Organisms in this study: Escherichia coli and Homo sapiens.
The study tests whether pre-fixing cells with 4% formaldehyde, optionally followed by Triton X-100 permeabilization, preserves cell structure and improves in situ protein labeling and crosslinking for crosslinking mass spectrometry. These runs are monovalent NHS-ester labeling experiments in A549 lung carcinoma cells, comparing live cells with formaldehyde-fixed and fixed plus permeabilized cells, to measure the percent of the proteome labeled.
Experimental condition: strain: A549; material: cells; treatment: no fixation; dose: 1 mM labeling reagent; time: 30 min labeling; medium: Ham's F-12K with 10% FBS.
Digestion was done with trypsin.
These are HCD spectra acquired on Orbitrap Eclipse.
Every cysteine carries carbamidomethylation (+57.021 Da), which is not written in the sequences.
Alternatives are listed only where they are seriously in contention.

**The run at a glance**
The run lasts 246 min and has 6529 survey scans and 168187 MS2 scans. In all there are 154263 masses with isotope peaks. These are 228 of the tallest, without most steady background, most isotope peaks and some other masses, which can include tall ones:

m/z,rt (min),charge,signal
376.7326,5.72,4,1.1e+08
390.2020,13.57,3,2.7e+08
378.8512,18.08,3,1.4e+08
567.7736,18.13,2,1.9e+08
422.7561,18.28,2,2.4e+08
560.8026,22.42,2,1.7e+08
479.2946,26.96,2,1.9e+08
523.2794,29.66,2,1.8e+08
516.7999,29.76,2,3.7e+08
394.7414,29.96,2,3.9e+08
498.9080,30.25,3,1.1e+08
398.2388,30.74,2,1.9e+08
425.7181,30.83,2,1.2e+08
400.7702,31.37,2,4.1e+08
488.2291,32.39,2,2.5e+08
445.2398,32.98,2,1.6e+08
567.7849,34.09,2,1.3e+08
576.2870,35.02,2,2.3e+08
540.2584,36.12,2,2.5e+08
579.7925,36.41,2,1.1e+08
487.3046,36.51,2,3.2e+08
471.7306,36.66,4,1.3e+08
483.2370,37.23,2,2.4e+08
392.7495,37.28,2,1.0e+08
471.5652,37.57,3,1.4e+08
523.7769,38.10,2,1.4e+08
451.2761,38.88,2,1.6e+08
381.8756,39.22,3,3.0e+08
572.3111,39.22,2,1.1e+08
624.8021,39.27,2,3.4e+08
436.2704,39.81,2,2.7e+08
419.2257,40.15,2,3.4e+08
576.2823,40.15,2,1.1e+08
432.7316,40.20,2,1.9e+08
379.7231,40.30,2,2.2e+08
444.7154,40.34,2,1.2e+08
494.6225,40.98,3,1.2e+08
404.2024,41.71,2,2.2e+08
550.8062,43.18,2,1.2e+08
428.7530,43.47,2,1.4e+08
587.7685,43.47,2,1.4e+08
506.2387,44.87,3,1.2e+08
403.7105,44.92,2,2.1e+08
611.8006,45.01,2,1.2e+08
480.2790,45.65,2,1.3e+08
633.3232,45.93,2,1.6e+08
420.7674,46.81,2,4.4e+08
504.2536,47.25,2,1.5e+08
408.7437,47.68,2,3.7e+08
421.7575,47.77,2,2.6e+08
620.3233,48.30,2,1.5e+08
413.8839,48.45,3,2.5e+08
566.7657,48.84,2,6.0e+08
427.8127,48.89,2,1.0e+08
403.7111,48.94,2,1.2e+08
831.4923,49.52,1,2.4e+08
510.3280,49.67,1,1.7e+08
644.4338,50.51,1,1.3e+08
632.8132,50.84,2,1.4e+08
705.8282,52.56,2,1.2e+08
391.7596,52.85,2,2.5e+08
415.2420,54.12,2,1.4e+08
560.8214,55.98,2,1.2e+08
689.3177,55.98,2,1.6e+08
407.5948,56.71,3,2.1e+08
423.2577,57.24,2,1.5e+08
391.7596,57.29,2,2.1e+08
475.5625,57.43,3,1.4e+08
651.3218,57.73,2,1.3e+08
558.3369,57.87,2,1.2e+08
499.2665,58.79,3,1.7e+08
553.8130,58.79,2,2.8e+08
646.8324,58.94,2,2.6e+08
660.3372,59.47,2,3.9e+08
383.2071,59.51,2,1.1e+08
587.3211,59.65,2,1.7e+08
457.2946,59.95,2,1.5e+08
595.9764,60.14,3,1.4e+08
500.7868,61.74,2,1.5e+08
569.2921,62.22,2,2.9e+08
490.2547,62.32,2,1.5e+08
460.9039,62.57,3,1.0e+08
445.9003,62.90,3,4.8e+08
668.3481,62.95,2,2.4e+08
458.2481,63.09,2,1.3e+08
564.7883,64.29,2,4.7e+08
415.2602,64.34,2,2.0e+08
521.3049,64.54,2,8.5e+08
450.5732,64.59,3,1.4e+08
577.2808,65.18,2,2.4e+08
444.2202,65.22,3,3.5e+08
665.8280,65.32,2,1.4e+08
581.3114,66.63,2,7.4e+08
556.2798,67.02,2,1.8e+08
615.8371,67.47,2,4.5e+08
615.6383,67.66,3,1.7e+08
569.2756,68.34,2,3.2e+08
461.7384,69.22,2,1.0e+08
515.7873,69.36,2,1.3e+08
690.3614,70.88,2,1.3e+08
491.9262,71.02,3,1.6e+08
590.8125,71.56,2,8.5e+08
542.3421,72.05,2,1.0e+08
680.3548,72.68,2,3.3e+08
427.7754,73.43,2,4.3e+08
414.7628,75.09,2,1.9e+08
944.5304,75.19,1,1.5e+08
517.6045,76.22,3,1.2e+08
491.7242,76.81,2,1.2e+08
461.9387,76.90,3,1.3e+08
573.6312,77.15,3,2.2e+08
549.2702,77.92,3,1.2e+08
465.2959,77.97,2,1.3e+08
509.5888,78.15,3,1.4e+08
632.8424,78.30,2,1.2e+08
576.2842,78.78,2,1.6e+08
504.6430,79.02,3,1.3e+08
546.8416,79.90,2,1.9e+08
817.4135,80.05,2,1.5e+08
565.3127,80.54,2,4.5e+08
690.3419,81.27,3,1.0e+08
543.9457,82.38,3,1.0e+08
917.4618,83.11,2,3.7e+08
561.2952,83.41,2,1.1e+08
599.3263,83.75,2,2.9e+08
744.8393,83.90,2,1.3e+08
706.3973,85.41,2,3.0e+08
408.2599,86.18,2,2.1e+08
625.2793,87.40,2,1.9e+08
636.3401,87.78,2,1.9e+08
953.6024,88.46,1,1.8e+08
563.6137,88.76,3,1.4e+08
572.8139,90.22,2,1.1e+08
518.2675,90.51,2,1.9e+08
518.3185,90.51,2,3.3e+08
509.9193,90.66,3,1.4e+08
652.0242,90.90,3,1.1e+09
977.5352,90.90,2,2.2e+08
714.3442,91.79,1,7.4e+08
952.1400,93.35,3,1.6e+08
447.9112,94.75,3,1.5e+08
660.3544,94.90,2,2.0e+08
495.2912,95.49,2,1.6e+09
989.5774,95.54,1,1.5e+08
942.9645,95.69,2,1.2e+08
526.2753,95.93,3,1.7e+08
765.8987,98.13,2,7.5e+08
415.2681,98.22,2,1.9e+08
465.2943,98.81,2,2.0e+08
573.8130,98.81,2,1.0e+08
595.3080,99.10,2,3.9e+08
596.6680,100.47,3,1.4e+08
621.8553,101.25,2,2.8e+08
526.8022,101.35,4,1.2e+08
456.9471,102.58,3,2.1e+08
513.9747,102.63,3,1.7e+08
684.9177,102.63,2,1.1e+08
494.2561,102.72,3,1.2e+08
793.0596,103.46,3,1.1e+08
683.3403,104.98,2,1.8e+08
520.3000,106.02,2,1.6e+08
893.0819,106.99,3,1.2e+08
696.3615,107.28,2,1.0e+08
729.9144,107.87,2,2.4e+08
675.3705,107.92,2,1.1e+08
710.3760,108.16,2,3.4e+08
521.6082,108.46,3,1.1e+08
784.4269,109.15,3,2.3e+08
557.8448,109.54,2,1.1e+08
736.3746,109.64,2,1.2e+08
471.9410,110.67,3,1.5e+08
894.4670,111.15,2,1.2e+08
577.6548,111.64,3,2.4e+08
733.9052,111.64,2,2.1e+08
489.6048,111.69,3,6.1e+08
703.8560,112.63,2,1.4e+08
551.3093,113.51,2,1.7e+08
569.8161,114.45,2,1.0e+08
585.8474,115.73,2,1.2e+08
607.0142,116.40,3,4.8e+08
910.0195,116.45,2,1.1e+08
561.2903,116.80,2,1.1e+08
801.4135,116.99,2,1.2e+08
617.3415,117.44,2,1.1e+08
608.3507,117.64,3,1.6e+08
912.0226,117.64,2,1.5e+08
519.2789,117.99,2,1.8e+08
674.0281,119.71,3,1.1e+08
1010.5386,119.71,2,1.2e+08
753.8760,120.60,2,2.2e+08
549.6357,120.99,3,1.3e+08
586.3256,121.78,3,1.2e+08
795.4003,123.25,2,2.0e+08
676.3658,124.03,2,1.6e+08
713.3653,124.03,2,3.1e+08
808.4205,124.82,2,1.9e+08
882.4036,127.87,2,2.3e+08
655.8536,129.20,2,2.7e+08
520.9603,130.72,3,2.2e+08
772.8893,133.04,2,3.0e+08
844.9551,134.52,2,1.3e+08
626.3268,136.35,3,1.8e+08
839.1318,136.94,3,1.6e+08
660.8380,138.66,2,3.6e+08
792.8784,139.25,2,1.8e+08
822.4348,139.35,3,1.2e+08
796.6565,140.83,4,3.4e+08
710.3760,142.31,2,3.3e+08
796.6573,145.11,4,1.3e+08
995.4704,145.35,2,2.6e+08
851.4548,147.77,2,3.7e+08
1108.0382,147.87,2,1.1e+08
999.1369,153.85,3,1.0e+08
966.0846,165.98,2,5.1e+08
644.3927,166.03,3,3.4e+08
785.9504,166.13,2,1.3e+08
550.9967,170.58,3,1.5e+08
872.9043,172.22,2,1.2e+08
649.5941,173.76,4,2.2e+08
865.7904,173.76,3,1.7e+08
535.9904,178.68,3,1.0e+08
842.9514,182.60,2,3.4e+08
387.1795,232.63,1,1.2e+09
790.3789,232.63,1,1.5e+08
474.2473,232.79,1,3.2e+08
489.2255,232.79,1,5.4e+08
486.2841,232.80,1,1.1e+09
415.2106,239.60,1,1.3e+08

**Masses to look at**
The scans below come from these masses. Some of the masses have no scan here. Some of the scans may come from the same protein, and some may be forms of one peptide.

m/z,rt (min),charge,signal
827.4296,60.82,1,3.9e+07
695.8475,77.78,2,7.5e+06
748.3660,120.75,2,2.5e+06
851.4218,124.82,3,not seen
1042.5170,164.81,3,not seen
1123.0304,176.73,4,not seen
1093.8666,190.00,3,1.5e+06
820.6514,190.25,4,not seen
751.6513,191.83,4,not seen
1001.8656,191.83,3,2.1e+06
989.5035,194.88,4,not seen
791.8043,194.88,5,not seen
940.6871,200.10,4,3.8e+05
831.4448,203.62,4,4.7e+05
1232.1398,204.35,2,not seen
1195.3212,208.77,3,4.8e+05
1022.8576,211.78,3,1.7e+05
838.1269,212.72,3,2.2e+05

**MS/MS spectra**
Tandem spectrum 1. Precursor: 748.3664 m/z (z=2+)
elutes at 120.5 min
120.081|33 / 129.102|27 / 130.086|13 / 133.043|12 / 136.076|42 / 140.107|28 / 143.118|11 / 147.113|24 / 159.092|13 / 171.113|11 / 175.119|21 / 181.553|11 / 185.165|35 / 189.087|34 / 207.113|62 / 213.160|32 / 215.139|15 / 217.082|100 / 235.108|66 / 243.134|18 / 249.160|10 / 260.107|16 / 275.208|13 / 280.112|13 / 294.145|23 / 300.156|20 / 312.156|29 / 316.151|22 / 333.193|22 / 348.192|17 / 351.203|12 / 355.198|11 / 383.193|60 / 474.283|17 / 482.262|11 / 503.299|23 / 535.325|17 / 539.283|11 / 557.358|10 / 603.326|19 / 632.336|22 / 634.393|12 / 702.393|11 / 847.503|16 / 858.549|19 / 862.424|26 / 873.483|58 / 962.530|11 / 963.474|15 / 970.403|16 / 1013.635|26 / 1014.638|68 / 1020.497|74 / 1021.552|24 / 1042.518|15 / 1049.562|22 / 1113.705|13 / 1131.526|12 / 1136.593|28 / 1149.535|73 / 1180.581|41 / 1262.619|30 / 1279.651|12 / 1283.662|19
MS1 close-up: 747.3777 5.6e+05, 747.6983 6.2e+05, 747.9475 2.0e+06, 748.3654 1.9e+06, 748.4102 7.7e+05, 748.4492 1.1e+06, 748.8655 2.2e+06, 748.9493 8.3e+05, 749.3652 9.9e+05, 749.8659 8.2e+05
Fragment assignments:
- Imm-F, 120.081
- y1-H2O, 129.102
- y1-NH3, 130.086
- Imm-C(cam), 133.043
- y1, 147.113
- Imm-W, 159.092
- a2, 189.087
- b2, 217.082
- internal EGL, 300.156
- b3, 316.151
- y2, 333.193
- y4, 503.299
- y5, 632.336
- y7, 873.483
- y9, 1180.581
- y10-NH3, 1262.619
- y10, 1279.651
Candidate: SEVCFGK[+56.0262]EGLWK 0.90
From: Guanine nucleotide-binding protein-like 3 (GNL3, Q9BVP2)

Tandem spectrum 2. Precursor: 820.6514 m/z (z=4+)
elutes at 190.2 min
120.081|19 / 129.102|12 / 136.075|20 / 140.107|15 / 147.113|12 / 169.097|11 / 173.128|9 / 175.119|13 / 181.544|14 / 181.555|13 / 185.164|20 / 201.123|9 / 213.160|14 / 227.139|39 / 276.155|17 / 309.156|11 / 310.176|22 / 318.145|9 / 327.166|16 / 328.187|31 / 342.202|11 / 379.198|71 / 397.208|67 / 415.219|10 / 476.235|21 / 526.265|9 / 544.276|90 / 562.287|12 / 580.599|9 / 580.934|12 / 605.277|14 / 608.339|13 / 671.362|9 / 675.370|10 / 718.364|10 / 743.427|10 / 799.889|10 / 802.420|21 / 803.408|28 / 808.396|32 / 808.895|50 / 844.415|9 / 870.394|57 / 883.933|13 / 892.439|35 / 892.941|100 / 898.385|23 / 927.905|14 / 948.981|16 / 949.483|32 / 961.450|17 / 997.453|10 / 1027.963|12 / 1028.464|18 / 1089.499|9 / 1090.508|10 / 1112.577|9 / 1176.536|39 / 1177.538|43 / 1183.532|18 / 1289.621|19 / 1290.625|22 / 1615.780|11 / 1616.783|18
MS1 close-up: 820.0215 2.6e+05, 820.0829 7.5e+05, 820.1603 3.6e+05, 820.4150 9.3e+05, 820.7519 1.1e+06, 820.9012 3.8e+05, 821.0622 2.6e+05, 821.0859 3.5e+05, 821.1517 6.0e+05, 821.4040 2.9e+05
Fragment assignments:
- y1-H2O, 129.102
- y1, 147.113
- a2, 185.164
- b2, 213.160
- internal LVD, 328.187
- b3, 342.202
- y5, 544.276
- y16+++, 580.599
- y16+++ M+1, 580.934
- b6, 671.362
- y16++, 870.394
- y8, 898.385
- y17++, 927.905
- y9, 997.453
- y19++, 1027.963
- y19++ M+1, 1028.464
- b10, 1112.577
- y10, 1183.532
Candidate: VLELDTLVDNLSIDPSSGDIWVGCHPN[+0.9840]GQK 0.75; or VLELDTLVDNLSIDPSSGDIWVGCHPNGQ[+0.9840]K 0.15
Same sequence; the site is what is uncertain.
From: Serum paraoxonase/arylesterase 2 (PON2, Q15165)

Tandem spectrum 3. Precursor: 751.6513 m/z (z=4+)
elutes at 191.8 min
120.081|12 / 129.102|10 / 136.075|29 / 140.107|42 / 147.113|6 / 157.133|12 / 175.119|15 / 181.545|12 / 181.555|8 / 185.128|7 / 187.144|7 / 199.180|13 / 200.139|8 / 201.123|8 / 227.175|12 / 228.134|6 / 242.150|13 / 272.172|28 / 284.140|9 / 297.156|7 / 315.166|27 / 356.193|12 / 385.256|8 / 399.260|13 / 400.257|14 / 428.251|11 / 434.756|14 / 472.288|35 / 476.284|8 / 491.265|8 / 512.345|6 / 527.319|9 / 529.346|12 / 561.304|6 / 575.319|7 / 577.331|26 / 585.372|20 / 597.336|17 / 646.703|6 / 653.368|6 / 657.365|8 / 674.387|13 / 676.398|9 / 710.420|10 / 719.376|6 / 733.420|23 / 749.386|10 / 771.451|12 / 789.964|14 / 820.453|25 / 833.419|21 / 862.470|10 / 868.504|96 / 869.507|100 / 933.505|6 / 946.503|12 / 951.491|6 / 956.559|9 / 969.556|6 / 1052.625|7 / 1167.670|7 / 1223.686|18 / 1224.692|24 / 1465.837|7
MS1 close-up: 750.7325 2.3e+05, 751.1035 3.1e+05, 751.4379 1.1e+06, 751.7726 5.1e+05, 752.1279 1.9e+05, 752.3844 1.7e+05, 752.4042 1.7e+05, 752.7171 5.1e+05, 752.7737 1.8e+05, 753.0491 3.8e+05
Fragment assignments:
- Imm-Y, 136.075
- y1, 175.119
- a2, 187.144
- b3, 399.260
- y4, 476.284
- b4, 512.345
- y5, 577.331
- y6, 676.398
- y7, 733.420
- y8, 820.453
- y9, 951.491
Candidate: TLK[+56.0262]LATPTYGDLNHLVSATMSGVTTSLR 0.40
From: Tubulin beta-3 chain (TUBB3, Q13509), if the peptide is right

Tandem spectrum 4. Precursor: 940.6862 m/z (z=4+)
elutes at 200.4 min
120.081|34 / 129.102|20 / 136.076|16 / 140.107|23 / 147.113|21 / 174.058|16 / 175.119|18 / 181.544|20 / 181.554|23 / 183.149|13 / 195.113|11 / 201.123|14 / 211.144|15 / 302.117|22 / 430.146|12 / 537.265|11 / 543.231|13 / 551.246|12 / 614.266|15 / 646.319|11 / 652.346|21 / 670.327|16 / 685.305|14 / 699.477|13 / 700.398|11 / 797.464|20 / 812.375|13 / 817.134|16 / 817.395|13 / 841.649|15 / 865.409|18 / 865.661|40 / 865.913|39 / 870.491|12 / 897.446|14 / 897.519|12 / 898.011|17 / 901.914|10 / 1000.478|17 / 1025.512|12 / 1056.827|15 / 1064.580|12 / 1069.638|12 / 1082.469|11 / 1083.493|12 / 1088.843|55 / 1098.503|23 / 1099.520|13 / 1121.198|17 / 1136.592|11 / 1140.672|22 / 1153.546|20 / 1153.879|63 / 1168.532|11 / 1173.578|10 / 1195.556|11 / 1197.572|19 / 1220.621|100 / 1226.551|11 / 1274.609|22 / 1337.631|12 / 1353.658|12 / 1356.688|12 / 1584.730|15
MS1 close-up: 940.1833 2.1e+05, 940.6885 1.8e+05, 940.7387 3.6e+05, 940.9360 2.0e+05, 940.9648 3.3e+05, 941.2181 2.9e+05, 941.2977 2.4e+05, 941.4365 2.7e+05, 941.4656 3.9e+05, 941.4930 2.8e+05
Fragment assignments:
- Imm-F, 120.081
- b1, 174.058
- y1, 175.119
- b2, 302.117
- y5, 670.327
- y29++++, 865.409
- y29++++ M+1, 865.661
- y29++++ M+2, 865.913
- y7, 897.446
- y8, 1025.512
- y27+++, 1088.843
- y28+++, 1121.198
- y29+++, 1153.546
- y29+++ M+1, 1153.879
Candidate: [+42.0106]-MQPPPPGPLGDCLRDWEDLQQDFQNIQETHR 0.90
From: Transmembrane protein 120A (TMEM120A, Q9BXJ8)
Probable second peptide in the scan: DIDKAITISSALQAGTVWVNCYGVVSAQCPFGGFK (4+), giving y1 147.113, y6 652.346, y7 812.375, b8 870.491, y10 1098.503, y11 1197.572, y13 1353.658

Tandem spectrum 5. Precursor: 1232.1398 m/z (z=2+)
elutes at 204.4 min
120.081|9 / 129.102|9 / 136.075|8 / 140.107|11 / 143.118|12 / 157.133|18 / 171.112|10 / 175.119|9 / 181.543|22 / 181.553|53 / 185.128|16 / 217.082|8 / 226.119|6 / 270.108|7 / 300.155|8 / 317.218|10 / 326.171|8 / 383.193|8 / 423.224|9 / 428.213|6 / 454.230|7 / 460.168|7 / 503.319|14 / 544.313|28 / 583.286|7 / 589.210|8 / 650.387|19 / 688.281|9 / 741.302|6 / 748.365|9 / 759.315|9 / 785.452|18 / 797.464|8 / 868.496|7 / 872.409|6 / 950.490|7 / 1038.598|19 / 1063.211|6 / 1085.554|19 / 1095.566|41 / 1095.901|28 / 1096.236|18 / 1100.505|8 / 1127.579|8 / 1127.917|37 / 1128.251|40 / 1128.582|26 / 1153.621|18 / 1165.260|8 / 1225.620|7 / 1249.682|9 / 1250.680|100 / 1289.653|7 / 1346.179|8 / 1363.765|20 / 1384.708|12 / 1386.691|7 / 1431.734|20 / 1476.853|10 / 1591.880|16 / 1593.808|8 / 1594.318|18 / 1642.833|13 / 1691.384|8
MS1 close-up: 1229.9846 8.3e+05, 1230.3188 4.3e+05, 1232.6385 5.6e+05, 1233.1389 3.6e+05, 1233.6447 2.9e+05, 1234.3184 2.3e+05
Fragment assignments:
- Imm-F, 120.081
- y1-H2O, 129.102
- a2, 143.118
- b2, 171.112
- internal PN[+0.9840]G, 270.108
- b3, 300.155
- y3, 317.218
- internal LPN[+0.9840], 326.171
- internal LPN[+0.9840]G, 383.193
- b5, 428.213
- internal PN[+0.9840]GLA, 454.230
- y5, 503.319
- y6, 650.387
- b8-H2O, 741.302
- b8, 759.315
- y7, 797.464
- y8, 868.496
- b9, 872.409
- y10, 1038.598
- b11, 1100.505
- y11, 1153.621
- y12, 1250.680
- y13, 1363.765
- y14, 1476.853
- y15, 1591.880
Candidate: GIEAGSEDIDILPN[+0.9840]GLAFFSVGLK 0.99
From: Serum paraoxonase/arylesterase 2 (PON2, Q15165)

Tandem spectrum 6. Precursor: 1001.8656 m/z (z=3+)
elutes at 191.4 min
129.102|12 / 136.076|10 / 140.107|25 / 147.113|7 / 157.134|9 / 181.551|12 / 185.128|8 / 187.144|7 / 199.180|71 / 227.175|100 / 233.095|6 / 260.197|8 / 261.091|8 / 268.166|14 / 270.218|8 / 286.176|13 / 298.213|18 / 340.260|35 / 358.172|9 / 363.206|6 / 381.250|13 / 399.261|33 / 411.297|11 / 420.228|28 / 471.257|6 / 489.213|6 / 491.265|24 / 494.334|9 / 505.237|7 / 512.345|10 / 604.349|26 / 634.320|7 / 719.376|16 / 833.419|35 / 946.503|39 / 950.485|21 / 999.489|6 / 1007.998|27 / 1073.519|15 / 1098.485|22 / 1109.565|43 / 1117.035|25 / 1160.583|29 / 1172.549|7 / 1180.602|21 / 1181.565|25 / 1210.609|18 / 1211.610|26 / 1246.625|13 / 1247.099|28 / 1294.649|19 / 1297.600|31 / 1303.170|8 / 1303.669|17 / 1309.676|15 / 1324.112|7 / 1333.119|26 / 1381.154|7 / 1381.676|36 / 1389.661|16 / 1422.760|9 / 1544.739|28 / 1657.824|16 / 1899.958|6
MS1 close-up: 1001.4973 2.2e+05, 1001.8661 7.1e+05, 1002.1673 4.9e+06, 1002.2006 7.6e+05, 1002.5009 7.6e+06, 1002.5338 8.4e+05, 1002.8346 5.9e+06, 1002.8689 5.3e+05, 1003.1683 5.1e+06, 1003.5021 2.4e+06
Fragment assignments:
- Imm-Y, 136.076
- a2, 187.144
- b3-H2O, 381.250
- b3, 399.261
- b4-H2O, 494.334
- b4, 512.345
- y22++, 1160.583
- y12, 1210.609
- y12 M+1, 1211.610
- y24++, 1246.625
- y25-NH3++, 1294.649
- y25++, 1303.170
- y25++ M+1, 1303.669
- y13, 1309.676
- y14, 1422.760
Candidate: TLK[+56.0262]LATPTYGDLNHLVSATMSGVTTSLR 0.35
From: Tubulin beta-3 chain (TUBB3, Q13509), if the peptide is right

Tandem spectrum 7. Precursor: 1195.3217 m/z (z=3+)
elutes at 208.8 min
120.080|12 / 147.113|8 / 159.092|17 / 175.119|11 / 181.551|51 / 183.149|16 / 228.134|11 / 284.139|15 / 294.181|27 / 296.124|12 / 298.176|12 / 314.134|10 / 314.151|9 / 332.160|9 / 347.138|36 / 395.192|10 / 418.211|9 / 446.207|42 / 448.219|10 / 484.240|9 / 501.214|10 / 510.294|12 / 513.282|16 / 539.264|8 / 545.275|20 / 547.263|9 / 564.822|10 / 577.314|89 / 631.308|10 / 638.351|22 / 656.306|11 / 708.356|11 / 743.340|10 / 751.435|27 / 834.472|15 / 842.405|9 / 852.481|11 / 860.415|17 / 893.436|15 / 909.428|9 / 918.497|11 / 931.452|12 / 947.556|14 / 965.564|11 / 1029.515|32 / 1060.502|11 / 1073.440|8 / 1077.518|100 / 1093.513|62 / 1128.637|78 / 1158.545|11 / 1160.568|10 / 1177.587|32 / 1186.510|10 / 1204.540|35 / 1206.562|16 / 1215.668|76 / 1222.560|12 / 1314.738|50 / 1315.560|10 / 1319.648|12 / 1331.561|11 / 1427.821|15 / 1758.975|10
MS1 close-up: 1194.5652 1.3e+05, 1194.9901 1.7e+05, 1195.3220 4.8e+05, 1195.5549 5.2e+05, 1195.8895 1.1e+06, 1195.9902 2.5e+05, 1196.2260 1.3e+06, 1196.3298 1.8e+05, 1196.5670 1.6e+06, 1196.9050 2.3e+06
Fragment assignments:
- Imm-F, 120.080
- y1, 175.119
- internal SPL, 298.176
- internal PSF-H2O, 314.151
- internal PSF, 332.160
- b3, 347.138
- a4, 418.211
- b4, 446.207
- internal PLDK[+56.0262], 510.294
- b5, 545.275
- y11++, 564.822
- internal PLDK[+56.0262]Q, 638.351
- internal PLDK[+56.0262]QI, 751.435
- y9, 918.497
- y11, 1128.637
- y12, 1215.668
- y13, 1314.738
- y14, 1427.821
- y17, 1758.975
Candidate: SMQVVPLDK[+56.0262]QITIIDSPSFIVSPLNSSSALALR with an M+1 precursor 0.40
From: Guanine nucleotide-binding protein-like 3 (GNL3, Q9BVP2), if the peptide is right

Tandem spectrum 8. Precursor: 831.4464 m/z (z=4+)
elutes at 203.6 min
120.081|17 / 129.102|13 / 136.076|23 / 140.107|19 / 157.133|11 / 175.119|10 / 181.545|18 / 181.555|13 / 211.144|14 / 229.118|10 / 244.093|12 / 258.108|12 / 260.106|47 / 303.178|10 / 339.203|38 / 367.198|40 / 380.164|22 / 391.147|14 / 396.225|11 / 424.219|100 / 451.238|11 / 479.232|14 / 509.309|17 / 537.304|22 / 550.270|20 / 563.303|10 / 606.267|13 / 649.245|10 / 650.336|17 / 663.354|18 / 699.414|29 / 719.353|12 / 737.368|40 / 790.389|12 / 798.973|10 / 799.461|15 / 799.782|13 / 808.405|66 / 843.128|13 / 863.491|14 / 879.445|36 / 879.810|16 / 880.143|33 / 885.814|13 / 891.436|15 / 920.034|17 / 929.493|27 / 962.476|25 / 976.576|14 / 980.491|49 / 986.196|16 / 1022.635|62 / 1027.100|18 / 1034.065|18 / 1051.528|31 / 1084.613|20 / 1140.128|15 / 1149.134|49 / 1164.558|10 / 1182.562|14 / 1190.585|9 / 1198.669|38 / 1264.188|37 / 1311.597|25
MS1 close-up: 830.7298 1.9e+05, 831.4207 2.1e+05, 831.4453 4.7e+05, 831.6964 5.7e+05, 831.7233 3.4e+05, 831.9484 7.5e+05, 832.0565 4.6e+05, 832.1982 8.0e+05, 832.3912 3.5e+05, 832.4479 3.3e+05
Fragment assignments:
- y1, 175.119
- internal PL, 211.144
- internal VE, 229.118
- internal MQ, 260.106
- a4, 339.203
- b4, 367.198
- internal MQM, 391.147
- a5, 396.225
- b5, 424.219
- a6, 509.309
- b6, 537.304
- b7-H2O, 650.336
- y6, 699.414
- y14++, 798.973
- y22+++, 843.128
- y15++, 863.491
- y23+++, 885.814
- y16++, 920.034
- y24+++, 929.493
- y17++, 976.576
- y26+++, 986.196
- y9, 1022.635
- y18++, 1027.100
- y19++, 1084.613
- y20-H2O++, 1140.128
- y20++, 1149.134
- b22-H2O++, 1190.585
- y21++, 1198.669
- y22++, 1264.188
Candidate: [-17.0265]-QAALGIMQMVEDTLIEHAHTKPLLPSQLVR 0.99
From: Insulin-degrading enzyme (IDE, P14735)

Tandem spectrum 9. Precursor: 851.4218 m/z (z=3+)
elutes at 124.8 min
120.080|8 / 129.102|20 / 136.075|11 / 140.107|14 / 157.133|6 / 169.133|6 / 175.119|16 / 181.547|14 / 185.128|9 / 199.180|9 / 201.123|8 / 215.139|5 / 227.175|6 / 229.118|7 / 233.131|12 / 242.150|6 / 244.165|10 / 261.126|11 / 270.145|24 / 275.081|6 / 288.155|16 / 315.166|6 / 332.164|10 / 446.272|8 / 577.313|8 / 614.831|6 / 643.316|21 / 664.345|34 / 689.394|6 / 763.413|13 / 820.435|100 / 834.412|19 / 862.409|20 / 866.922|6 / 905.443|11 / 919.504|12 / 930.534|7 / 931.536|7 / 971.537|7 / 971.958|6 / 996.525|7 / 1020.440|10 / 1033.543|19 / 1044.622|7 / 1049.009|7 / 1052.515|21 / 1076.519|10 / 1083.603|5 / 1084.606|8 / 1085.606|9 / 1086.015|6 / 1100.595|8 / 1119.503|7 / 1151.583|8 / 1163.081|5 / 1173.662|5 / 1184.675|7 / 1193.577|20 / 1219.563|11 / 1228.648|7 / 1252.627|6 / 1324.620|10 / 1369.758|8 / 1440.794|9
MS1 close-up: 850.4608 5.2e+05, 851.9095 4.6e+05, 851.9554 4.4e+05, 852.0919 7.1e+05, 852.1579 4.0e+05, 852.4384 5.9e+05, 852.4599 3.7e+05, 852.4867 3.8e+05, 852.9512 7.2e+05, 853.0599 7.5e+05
Fragment assignments:
- y1, 175.119
- internal II-CO, 199.180
- internal SI, 201.123
- internal LT, 215.139
- internal II, 227.175
- b3-H2O, 270.145
- internal CN, 275.081
- b3, 288.155
- internal INS, 315.166
- y4, 446.272
- y5, 577.313
- b11++, 614.831
- y6, 664.345
- y7, 763.413
- y8, 820.435
- b15++, 866.922
- y9, 919.504
- y10, 1033.543
- y19++, 1076.519
- b10, 1100.595
- y11, 1193.577
- b11, 1228.648
- y12, 1324.620
Candidate: SSIINSLKQEQMCNVGVSMGLTR 0.99
From: Guanine nucleotide-binding protein-like 3 (GNL3, Q9BVP2)

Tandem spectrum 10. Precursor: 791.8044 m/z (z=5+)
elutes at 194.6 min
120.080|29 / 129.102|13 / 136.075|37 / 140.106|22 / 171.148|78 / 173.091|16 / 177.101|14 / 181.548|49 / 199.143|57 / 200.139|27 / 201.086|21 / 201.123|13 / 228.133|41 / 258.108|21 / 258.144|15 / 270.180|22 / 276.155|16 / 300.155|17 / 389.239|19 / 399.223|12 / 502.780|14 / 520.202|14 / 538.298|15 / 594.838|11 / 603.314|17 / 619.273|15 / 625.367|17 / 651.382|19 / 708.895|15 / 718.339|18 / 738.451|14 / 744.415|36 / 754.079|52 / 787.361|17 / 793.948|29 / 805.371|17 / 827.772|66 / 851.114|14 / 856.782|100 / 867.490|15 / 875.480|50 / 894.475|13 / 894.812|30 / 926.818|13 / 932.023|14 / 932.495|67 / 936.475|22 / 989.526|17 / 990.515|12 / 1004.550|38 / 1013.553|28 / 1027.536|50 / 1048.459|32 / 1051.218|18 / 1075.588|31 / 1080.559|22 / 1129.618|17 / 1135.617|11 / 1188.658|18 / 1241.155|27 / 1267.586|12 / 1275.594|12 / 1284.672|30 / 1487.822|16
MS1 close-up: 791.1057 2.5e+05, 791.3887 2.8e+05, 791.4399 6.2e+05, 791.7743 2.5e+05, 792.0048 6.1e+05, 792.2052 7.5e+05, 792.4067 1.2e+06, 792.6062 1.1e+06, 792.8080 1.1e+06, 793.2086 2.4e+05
Fragment assignments:
- Imm-F, 120.080
- y1-H2O, 129.102
- Imm-Y, 136.075
- a2, 171.148
- internal AE-CO, 173.091
- b2, 199.143
- internal IN-CO, 200.139
- internal AE, 201.086
- internal IS, 201.123
- internal IN, 228.133
- internal AEG, 258.108
- y2-H2O, 258.144
- b3, 270.180
- y2, 276.155
- internal VAE, 300.155
- y3, 389.239
- b4, 399.223
- y8++, 502.780
- y9++, 538.298
- y10++, 594.838
- b6, 603.314
- internal PDDKY, 619.273
- y5, 625.367
- y11++, 651.382
- y12++, 708.895
- b7, 718.339
- y6, 738.451
- y13++, 744.415
- b8-H2O, 787.361
- y14++, 793.948
- b8, 805.371
- y21+++, 827.772
- y22+++, 856.782
- y7, 867.490
- y15++, 875.480
- y23+++, 894.475
- y23+++ M+1, 894.812
- y16++, 932.023
- y24+++, 932.495
- y8, 1004.550
- y17++, 1013.553
- y9, 1075.588
- y21++, 1241.155
- y22++, 1284.672
- y13, 1487.822
Candidate: VVAEGFDSANGINISPDDKYIYVADILAHEIHVLEK 0.99
From: Serum paraoxonase/arylesterase 2 (PON2, Q15165)

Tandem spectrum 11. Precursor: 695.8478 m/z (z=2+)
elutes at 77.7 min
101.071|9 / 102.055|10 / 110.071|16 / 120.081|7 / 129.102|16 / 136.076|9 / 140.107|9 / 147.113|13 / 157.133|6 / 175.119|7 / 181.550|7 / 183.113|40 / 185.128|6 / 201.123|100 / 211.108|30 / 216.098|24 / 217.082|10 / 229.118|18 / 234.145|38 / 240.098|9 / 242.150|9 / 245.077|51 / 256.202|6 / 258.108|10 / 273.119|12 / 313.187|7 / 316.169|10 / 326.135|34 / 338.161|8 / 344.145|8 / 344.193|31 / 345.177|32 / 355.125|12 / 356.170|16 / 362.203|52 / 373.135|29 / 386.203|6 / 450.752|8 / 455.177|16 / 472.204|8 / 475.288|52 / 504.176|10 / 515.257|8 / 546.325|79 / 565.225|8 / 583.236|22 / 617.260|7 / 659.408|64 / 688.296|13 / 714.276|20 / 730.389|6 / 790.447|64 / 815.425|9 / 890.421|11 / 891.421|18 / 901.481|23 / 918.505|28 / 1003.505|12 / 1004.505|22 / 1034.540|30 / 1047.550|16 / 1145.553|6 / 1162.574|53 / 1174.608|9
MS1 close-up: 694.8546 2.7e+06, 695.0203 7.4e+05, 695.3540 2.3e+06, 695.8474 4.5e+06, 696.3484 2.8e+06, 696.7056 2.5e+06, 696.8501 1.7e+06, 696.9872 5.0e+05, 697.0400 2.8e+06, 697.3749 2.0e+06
Fragment assignments:
- Imm-Q, 101.071
- a1, 102.055
- y1-H2O, 129.102
- y1, 147.113
- internal LA-CO, 157.133
- internal LA, 185.128
- a2, 201.123
- b2-H2O, 211.108
- internal QS, 216.098
- internal DE-CO, 217.082
- b2, 229.118
- y2, 234.145
- internal EQ-H2O, 240.098
- internal IQ, 242.150
- internal DE, 245.077
- internal EQ, 258.108
- internal AIQ, 313.187
- internal MLA, 316.169
- b3-H2O, 326.135
- b3, 344.145
- y3-H2O, 344.193
- y3-NH3, 345.177
- internal DEQ-H2O, 355.125
- y3, 362.203
- internal DEQ, 373.135
- y8-H2O++, 450.752
- b4-H2O, 455.177
- internal VDEQ, 472.204
- y4, 475.288
- internal DEQM, 504.176
- y5, 546.325
- b5-H2O, 583.236
- y6, 659.408
- b6-H2O, 714.276
- y7, 790.447
- y8-NH3, 901.481
- y8, 918.505
- y9, 1047.550
- y10-NH3, 1145.553
- y10, 1162.574
Candidate: EVDEQMLAIQSK 0.99
From: Tubulin beta-3 chain (TUBB3, Q13509) (or a close relative)

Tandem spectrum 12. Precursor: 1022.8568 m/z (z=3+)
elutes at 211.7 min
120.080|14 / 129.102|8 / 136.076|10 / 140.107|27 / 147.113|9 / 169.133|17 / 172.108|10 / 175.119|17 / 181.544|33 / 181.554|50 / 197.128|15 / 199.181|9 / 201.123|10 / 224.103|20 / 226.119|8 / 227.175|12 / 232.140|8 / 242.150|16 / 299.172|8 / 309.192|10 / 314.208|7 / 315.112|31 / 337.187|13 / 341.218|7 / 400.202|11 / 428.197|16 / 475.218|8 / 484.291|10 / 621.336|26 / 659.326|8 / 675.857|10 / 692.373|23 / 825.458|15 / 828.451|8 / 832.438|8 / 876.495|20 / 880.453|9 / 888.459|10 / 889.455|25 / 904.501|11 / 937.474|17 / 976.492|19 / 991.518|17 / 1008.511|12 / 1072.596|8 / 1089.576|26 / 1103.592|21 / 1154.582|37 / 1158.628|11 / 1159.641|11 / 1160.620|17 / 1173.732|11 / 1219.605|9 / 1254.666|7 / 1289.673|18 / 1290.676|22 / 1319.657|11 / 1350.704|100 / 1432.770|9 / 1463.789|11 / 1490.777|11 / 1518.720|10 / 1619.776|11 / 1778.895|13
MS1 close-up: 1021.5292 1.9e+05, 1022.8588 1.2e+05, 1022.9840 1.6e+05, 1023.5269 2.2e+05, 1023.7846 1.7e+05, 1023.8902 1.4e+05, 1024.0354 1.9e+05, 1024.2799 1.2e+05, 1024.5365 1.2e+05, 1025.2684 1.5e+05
Fragment assignments:
- Imm-F, 120.080
- Imm-Y, 136.076
- y1, 175.119
- internal LAG, 242.150
- internal PGC, 315.112
- internal PGCL, 428.197
- internal PVYD, 475.218
- b3, 484.291
- y5, 621.336
- y12++, 675.857
- y6, 692.373
- b7, 825.458
- y8, 876.495
- y16-H2O++, 880.453
- y16++, 889.455
- y9, 991.518
- y10, 1154.582
- b10, 1158.628
- b11, 1289.673
- b11 M+1, 1290.676
- y12, 1350.704
- y13, 1463.789
Candidate: WLK[+56.0262]GQGVYLGMPGCLPVYDALAGEFIR 0.35
From: Endoplasmic reticulum resident protein 29 (ERP29, P30040), if the peptide is right

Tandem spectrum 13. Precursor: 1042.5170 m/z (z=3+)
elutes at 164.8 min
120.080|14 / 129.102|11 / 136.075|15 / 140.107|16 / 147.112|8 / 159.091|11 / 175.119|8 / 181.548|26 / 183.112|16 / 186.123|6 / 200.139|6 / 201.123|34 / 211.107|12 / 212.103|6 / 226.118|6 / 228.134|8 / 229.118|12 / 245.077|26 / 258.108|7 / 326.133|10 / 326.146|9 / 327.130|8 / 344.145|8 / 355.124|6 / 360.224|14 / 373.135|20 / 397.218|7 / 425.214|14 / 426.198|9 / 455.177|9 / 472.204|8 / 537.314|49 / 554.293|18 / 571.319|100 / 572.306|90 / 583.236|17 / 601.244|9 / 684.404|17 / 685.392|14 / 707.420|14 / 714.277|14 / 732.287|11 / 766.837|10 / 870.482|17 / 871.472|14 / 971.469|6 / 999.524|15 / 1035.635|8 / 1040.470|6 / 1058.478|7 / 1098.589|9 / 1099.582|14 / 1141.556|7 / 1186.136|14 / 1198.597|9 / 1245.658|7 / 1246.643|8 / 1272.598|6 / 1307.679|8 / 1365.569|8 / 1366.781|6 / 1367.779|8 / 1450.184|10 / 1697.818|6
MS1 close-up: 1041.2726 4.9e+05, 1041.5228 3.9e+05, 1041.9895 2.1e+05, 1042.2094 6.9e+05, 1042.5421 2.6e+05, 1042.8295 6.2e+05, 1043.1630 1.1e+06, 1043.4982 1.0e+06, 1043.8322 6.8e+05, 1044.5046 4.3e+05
Fragment assignments:
- Imm-F, 120.080
- y1-H2O, 129.102
- Imm-Y, 136.075
- y1, 147.112
- Imm-W, 159.091
- a2, 201.123
- b2-H2O, 211.107
- internal PN, 212.103
- b2, 229.118
- internal DE, 245.077
- internal EQ, 258.108
- b3-H2O, 326.133
- internal PNN, 326.146
- b3, 344.145
- internal DEQ-H2O, 355.124
- y3, 360.224
- internal DEQ, 373.135
- internal PNNV, 425.214
- b4-H2O, 455.177
- internal VDEQ, 472.204
- y5-NH3, 554.293
- y5, 571.319
- b5-H2O, 583.236
- b5, 601.244
- y6, 684.404
- b6-H2O, 714.277
- b6, 732.287
- y7, 870.482
- y8, 999.524
- y9, 1098.589
- y10, 1245.658
Candidate: EVDEQMLAIQSK[+56.0262]NSSYFVEWIPNNVK with an M+1 precursor 0.30; or EVDEQMLNVQNKNSSYFVEWIPNNVK with an M+1 precursor 0.05
More than one peptide fits the precursor and some of the fragments.
From: Tubulin beta-3 chain (TUBB3, Q13509) (or a close relative), if the peptide is right

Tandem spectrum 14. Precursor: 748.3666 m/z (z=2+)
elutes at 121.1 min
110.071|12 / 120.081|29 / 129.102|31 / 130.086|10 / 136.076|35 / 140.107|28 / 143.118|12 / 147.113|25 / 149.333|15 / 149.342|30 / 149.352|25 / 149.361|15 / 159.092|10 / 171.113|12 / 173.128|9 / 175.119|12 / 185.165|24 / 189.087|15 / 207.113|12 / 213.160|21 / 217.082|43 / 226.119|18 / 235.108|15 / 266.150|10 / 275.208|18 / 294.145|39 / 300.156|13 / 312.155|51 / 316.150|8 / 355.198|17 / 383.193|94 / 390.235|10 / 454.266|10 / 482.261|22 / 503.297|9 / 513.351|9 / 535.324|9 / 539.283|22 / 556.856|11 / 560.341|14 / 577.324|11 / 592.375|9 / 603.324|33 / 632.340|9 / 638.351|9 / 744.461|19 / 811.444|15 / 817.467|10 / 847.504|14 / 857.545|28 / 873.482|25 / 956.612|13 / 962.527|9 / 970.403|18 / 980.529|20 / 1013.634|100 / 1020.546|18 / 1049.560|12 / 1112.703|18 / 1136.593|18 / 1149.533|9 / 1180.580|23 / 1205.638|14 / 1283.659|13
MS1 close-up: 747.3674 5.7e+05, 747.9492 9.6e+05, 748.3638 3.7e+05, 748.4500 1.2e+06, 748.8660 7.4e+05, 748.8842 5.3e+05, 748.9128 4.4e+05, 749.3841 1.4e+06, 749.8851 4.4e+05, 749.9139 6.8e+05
Same precursor as scan 1. Recurring here: that scan's b2, b3, y1, y4, y5, y7 and y9.
Fragment assignments:
- Imm-F, 120.081
- y1-H2O, 129.102
- y1-NH3, 130.086
- y1, 147.113
- Imm-W, 159.092
- a2, 189.087
- b2, 217.082
- b3, 316.150
- y4, 503.297
- y5, 632.340
- y7, 873.482
- y8, 1020.546
- y9, 1180.580
Candidate: SEVCFGK[+56.0262]EGLWK 0.90
From: Guanine nucleotide-binding protein-like 3 (GNL3, Q9BVP2)

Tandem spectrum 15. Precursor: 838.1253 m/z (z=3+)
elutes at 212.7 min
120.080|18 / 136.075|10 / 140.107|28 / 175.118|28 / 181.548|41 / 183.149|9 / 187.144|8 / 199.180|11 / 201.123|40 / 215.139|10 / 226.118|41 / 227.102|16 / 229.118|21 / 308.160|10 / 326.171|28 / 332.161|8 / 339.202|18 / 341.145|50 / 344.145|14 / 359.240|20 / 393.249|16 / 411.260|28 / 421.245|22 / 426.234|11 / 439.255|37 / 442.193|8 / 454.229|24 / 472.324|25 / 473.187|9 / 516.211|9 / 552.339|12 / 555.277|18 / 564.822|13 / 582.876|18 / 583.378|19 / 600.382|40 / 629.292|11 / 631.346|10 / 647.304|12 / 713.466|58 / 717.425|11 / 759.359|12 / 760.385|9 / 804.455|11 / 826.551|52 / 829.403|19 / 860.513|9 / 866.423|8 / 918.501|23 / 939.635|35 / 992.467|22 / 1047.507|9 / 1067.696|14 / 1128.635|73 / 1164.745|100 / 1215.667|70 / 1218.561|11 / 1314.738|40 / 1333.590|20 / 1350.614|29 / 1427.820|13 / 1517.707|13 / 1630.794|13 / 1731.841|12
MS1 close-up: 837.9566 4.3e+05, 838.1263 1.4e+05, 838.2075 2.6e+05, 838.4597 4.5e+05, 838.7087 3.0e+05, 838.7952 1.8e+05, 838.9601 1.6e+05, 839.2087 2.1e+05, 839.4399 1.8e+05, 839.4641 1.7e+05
Fragment assignments:
- Imm-F, 120.080
- y1, 175.118
- b3-H2O, 308.160
- b3, 326.171
- internal PSF, 332.161
- y3, 359.240
- a4, 411.260
- b4-H2O, 421.245
- b4, 439.255
- y4, 472.324
- b5, 552.339
- y11++, 564.822
- internal PSFIVS, 631.346
- y7, 717.425
- y8, 804.455
- y9, 918.501
- y11, 1128.635
- y12, 1215.667
- y13, 1314.738
- y14, 1427.820
Candidate: [-17.0265]-QITIIDSPSFIVSPLNSSSALALR 0.99
From: Guanine nucleotide-binding protein-like 3 (GNL3, Q9BVP2)

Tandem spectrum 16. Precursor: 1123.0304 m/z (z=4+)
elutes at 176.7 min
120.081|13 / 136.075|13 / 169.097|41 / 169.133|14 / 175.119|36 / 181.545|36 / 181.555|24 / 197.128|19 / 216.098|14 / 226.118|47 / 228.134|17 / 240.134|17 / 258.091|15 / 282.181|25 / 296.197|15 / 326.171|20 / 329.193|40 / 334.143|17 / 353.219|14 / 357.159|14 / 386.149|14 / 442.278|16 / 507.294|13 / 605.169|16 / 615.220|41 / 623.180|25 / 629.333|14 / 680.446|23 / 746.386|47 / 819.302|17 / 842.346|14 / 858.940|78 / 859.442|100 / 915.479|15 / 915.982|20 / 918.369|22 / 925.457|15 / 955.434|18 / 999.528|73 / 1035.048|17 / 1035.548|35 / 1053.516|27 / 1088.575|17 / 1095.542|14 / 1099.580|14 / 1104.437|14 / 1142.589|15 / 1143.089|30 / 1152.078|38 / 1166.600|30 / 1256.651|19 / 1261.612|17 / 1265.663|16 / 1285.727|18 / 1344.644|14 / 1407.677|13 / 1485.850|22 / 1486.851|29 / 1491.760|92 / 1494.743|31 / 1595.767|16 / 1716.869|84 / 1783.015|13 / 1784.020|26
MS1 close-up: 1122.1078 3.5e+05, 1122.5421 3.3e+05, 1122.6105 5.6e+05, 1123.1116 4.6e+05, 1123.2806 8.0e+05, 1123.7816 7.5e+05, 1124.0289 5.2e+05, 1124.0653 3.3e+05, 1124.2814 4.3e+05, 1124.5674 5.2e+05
Fragment assignments:
- Imm-F, 120.081
- y1, 175.119
- internal APA, 240.134
- internal PAL, 282.181
- internal PVV, 296.197
- internal PEV, 326.171
- internal PVVG, 353.219
- internal CPV, 357.159
- internal PCQ, 386.149
- internal PALPQ, 507.294
- b5-H2O, 605.169
- internal PCQND, 615.220
- b5, 623.180
- internal PVVGEF, 629.333
- y12++, 746.386
- b7, 819.302
- y14++, 858.940
- y14++ M+1, 859.442
- y15++, 915.479
- y15++ M+1, 915.982
- b8, 918.369
- y7, 925.457
- y17++, 999.528
- y18++, 1035.048
- y18++ M+1, 1035.548
- y8, 1053.516
- b10, 1104.437
- y20++, 1142.589
- y20++ M+1, 1143.089
- y9, 1166.600
- y10, 1265.663
- y12, 1491.760
- y14, 1716.869
Candidate: EMDSCPVVGEFPCQNDINLSQAPALPQPEVIQNMTEFKR 0.90
From: Insulin-degrading enzyme (IDE, P14735)

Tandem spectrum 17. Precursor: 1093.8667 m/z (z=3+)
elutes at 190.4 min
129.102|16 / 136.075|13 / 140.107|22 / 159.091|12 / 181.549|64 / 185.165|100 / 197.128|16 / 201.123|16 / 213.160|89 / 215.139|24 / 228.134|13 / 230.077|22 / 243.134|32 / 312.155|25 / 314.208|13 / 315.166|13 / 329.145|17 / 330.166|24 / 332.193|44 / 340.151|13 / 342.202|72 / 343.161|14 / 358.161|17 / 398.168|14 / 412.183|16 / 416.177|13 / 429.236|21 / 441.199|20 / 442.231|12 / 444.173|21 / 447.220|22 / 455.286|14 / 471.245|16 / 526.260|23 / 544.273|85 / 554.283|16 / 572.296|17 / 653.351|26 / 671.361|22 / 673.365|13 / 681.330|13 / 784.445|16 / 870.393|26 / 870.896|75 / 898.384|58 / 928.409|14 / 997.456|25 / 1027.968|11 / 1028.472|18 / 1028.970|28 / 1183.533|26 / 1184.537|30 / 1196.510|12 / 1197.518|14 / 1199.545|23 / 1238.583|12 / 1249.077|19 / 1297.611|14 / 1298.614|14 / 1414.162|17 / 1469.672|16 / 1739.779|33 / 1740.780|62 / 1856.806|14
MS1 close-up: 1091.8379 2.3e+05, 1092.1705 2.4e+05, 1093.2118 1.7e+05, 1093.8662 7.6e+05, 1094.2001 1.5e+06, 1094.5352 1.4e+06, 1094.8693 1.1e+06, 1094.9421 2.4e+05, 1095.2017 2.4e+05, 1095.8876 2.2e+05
Fragment assignments:
- y1-H2O, 129.102
- Imm-W, 159.091
- a2, 185.165
- internal TL-H2O, 197.128
- internal LS, 201.123
- b2, 213.160
- internal TL, 215.139
- internal NL, 228.134
- internal DN, 230.077
- internal LE, 243.134
- internal LDT-H2O, 312.155
- a3, 314.208
- y3-NH3, 315.166
- internal VDN, 329.145
- internal LDT, 330.166
- y3, 332.193
- internal ELD-H2O, 340.151
- b3, 342.202
- internal DNL, 343.161
- internal ELD, 358.161
- internal PN[+0.9840]GQ, 398.168
- internal DTLV, 429.236
- internal LVDN, 442.231
- internal PSSGD, 444.173
- y4, 447.220
- b4, 455.286
- internal LELD, 471.245
- y5, 544.273
- b6-H2O, 653.351
- b6, 671.361
- y6, 681.330
- b7, 784.445
- y16++, 870.393
- y8, 898.384
- y9, 997.456
- y19++, 1027.968
- y19++ M+1, 1028.472
- y19++ M+2, 1028.970
- y10, 1183.533
- y10 M+1, 1184.537
- y16, 1739.779
- y16 M+1, 1740.780
Candidate: VLELDTLVDNLSIDPSSGDIWVGCHPN[+0.9840]GQK 0.90
From: Serum paraoxonase/arylesterase 2 (PON2, Q15165)

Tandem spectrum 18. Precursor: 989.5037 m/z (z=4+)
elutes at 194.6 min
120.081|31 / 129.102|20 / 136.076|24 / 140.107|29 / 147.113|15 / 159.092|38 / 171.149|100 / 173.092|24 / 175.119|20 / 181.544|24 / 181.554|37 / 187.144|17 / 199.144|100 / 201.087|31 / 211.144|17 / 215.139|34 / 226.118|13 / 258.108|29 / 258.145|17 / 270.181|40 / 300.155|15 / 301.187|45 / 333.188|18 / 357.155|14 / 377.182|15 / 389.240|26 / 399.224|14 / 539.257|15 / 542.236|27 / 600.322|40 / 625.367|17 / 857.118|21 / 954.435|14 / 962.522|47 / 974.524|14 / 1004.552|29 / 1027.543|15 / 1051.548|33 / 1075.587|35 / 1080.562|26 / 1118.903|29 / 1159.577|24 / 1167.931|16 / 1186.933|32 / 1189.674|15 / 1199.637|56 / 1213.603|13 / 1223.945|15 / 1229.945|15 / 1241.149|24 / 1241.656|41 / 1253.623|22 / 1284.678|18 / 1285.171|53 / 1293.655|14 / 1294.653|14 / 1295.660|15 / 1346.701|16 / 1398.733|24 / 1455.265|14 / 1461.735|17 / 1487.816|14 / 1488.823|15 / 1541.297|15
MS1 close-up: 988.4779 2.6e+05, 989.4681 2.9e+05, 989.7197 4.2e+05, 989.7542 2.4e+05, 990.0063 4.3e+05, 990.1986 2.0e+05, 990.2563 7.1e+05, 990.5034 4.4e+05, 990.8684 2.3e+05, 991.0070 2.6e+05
The same neutral mass as scan 10, at another charge and at about the same time. Recurring here: that scan's b4, y3, y5, y8, y9, y13, y21++ and y22++.
Fragment assignments:
- Imm-F, 120.081
- y1-H2O, 129.102
- Imm-Y, 136.076
- y1, 147.113
- a2, 171.149
- b2, 199.144
- internal AEG, 258.108
- y2-H2O, 258.145
- b3, 270.181
- internal VAE, 300.155
- y3, 389.240
- b4, 399.224
- y5, 625.367
- y8, 1004.552
- y9, 1075.587
- y21++, 1241.149
- y21++ M+1, 1241.656
- y22++, 1284.678
- y22++ M+1, 1285.171
- y13, 1487.816
- y13 M+1, 1488.823
Candidate: VVAEGFDSANGINISPDDKYIYVADILAHEIHVLEK 0.90
From: Serum paraoxonase/arylesterase 2 (PON2, Q15165)

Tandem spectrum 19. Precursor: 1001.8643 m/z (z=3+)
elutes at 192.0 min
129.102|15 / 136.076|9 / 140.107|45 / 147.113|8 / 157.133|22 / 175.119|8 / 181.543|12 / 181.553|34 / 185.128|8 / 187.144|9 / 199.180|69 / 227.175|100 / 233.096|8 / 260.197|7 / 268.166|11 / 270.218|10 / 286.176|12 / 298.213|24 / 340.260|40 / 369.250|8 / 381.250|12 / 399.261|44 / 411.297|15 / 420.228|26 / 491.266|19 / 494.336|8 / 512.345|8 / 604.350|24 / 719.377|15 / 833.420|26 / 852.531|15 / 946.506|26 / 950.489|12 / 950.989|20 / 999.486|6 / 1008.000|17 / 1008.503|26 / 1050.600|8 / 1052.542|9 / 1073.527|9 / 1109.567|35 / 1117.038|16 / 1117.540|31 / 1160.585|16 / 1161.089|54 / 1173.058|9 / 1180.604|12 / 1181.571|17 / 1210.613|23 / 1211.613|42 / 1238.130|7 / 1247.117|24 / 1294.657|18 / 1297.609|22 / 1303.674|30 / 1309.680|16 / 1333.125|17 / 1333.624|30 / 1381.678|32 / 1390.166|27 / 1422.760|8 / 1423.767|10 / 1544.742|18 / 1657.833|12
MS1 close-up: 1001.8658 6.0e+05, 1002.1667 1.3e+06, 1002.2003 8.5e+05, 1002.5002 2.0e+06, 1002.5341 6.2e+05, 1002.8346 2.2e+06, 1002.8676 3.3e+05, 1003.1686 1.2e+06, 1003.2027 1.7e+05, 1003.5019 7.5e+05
Fragment assignments:
- Imm-Y, 136.076
- y1, 175.119
- a2, 187.144
- b3-H2O, 381.250
- b3, 399.261
- b4-H2O, 494.336
- b4, 512.345
- y10, 1052.542
- y22++, 1160.585
- y12, 1210.613
- y25-NH3++, 1294.657
- y13, 1309.680
- y14, 1422.760
- y14 M+1, 1423.767
Candidate: TLK[+56.0262]LATPTYGDLNHLVSATMSGVTTSLR 0.40
From: Tubulin beta-3 chain (TUBB3, Q13509), if the peptide is right

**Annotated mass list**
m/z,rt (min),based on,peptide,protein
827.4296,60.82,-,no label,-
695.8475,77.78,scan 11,EVDEQMLAIQSK,TUBB3 (or a close relative)
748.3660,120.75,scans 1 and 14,SEVCFGK[+56.0262]EGLWK,GNL3
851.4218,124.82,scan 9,SSIINSLKQEQMCNVGVSMGLTR,GNL3
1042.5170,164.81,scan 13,EVDEQMLAIQSK[+56.0262]NSSYFVEWIPNNVK with an M+1 precursor (only a guess),"TUBB3 (or a close relative), if the peptide is right"
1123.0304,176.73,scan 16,EMDSCPVVGEFPCQNDINLSQAPALPQPEVIQNMTEFKR,IDE
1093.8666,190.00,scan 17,VLELDTLVDNLSIDPSSGDIWVGCHPN[+0.9840]GQK,PON2
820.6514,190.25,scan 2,VLELDTLVDNLSIDPSSGDIWVGCHPN[+0.9840]GQK (site uncertain),PON2
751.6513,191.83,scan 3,TLK[+56.0262]LATPTYGDLNHLVSATMSGVTTSLR (only a guess),"TUBB3, if the peptide is right"
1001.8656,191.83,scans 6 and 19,TLK[+56.0262]LATPTYGDLNHLVSATMSGVTTSLR (only a guess),"TUBB3, if the peptide is right"
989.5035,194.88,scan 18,VVAEGFDSANGINISPDDKYIYVADILAHEIHVLEK,PON2
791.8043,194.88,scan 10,VVAEGFDSANGINISPDDKYIYVADILAHEIHVLEK,PON2
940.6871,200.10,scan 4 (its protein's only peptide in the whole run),[+42.0106]-MQPPPPGPLGDCLRDWEDLQQDFQNIQETHR,TMEM120A (rests on one peptide)
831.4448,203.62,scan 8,[-17.0265]-QAALGIMQMVEDTLIEHAHTKPLLPSQLVR,IDE
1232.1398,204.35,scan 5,GIEAGSEDIDILPN[+0.9840]GLAFFSVGLK,PON2
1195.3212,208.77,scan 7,SMQVVPLDK[+56.0262]QITIIDSPSFIVSPLNSSSALALR with an M+1 precursor (only a guess),"GNL3, if the peptide is right"
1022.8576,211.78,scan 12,WLK[+56.0262]GQGVYLGMPGCLPVYDALAGEFIR (only a guess),"ERP29, if the peptide is right"
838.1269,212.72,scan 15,[-17.0265]-QITIIDSPSFIVSPLNSSSALALR,GNL3

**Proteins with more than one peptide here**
- Scans 1, 9, 14 and 15: 3 peptides of Guanine nucleotide-binding protein-like 3 (GNL3, Q9BVP2). These scans cover residues 231-242, 268-290 and 300-323 of its 549 residues. Scan 7 may belong here too.
- Scans 2, 5, 10, 17 and 18: 3 peptides of Serum paraoxonase/arylesterase 2 (PON2, Q15165). These scans cover residues 47-70, 214-249 and 260-289 of its 354 residues.
- Scans 8 and 16: 2 peptides of Insulin-degrading enzyme (IDE, P14735). These scans cover residues 736-765 and 962-1000 of its 1019 residues.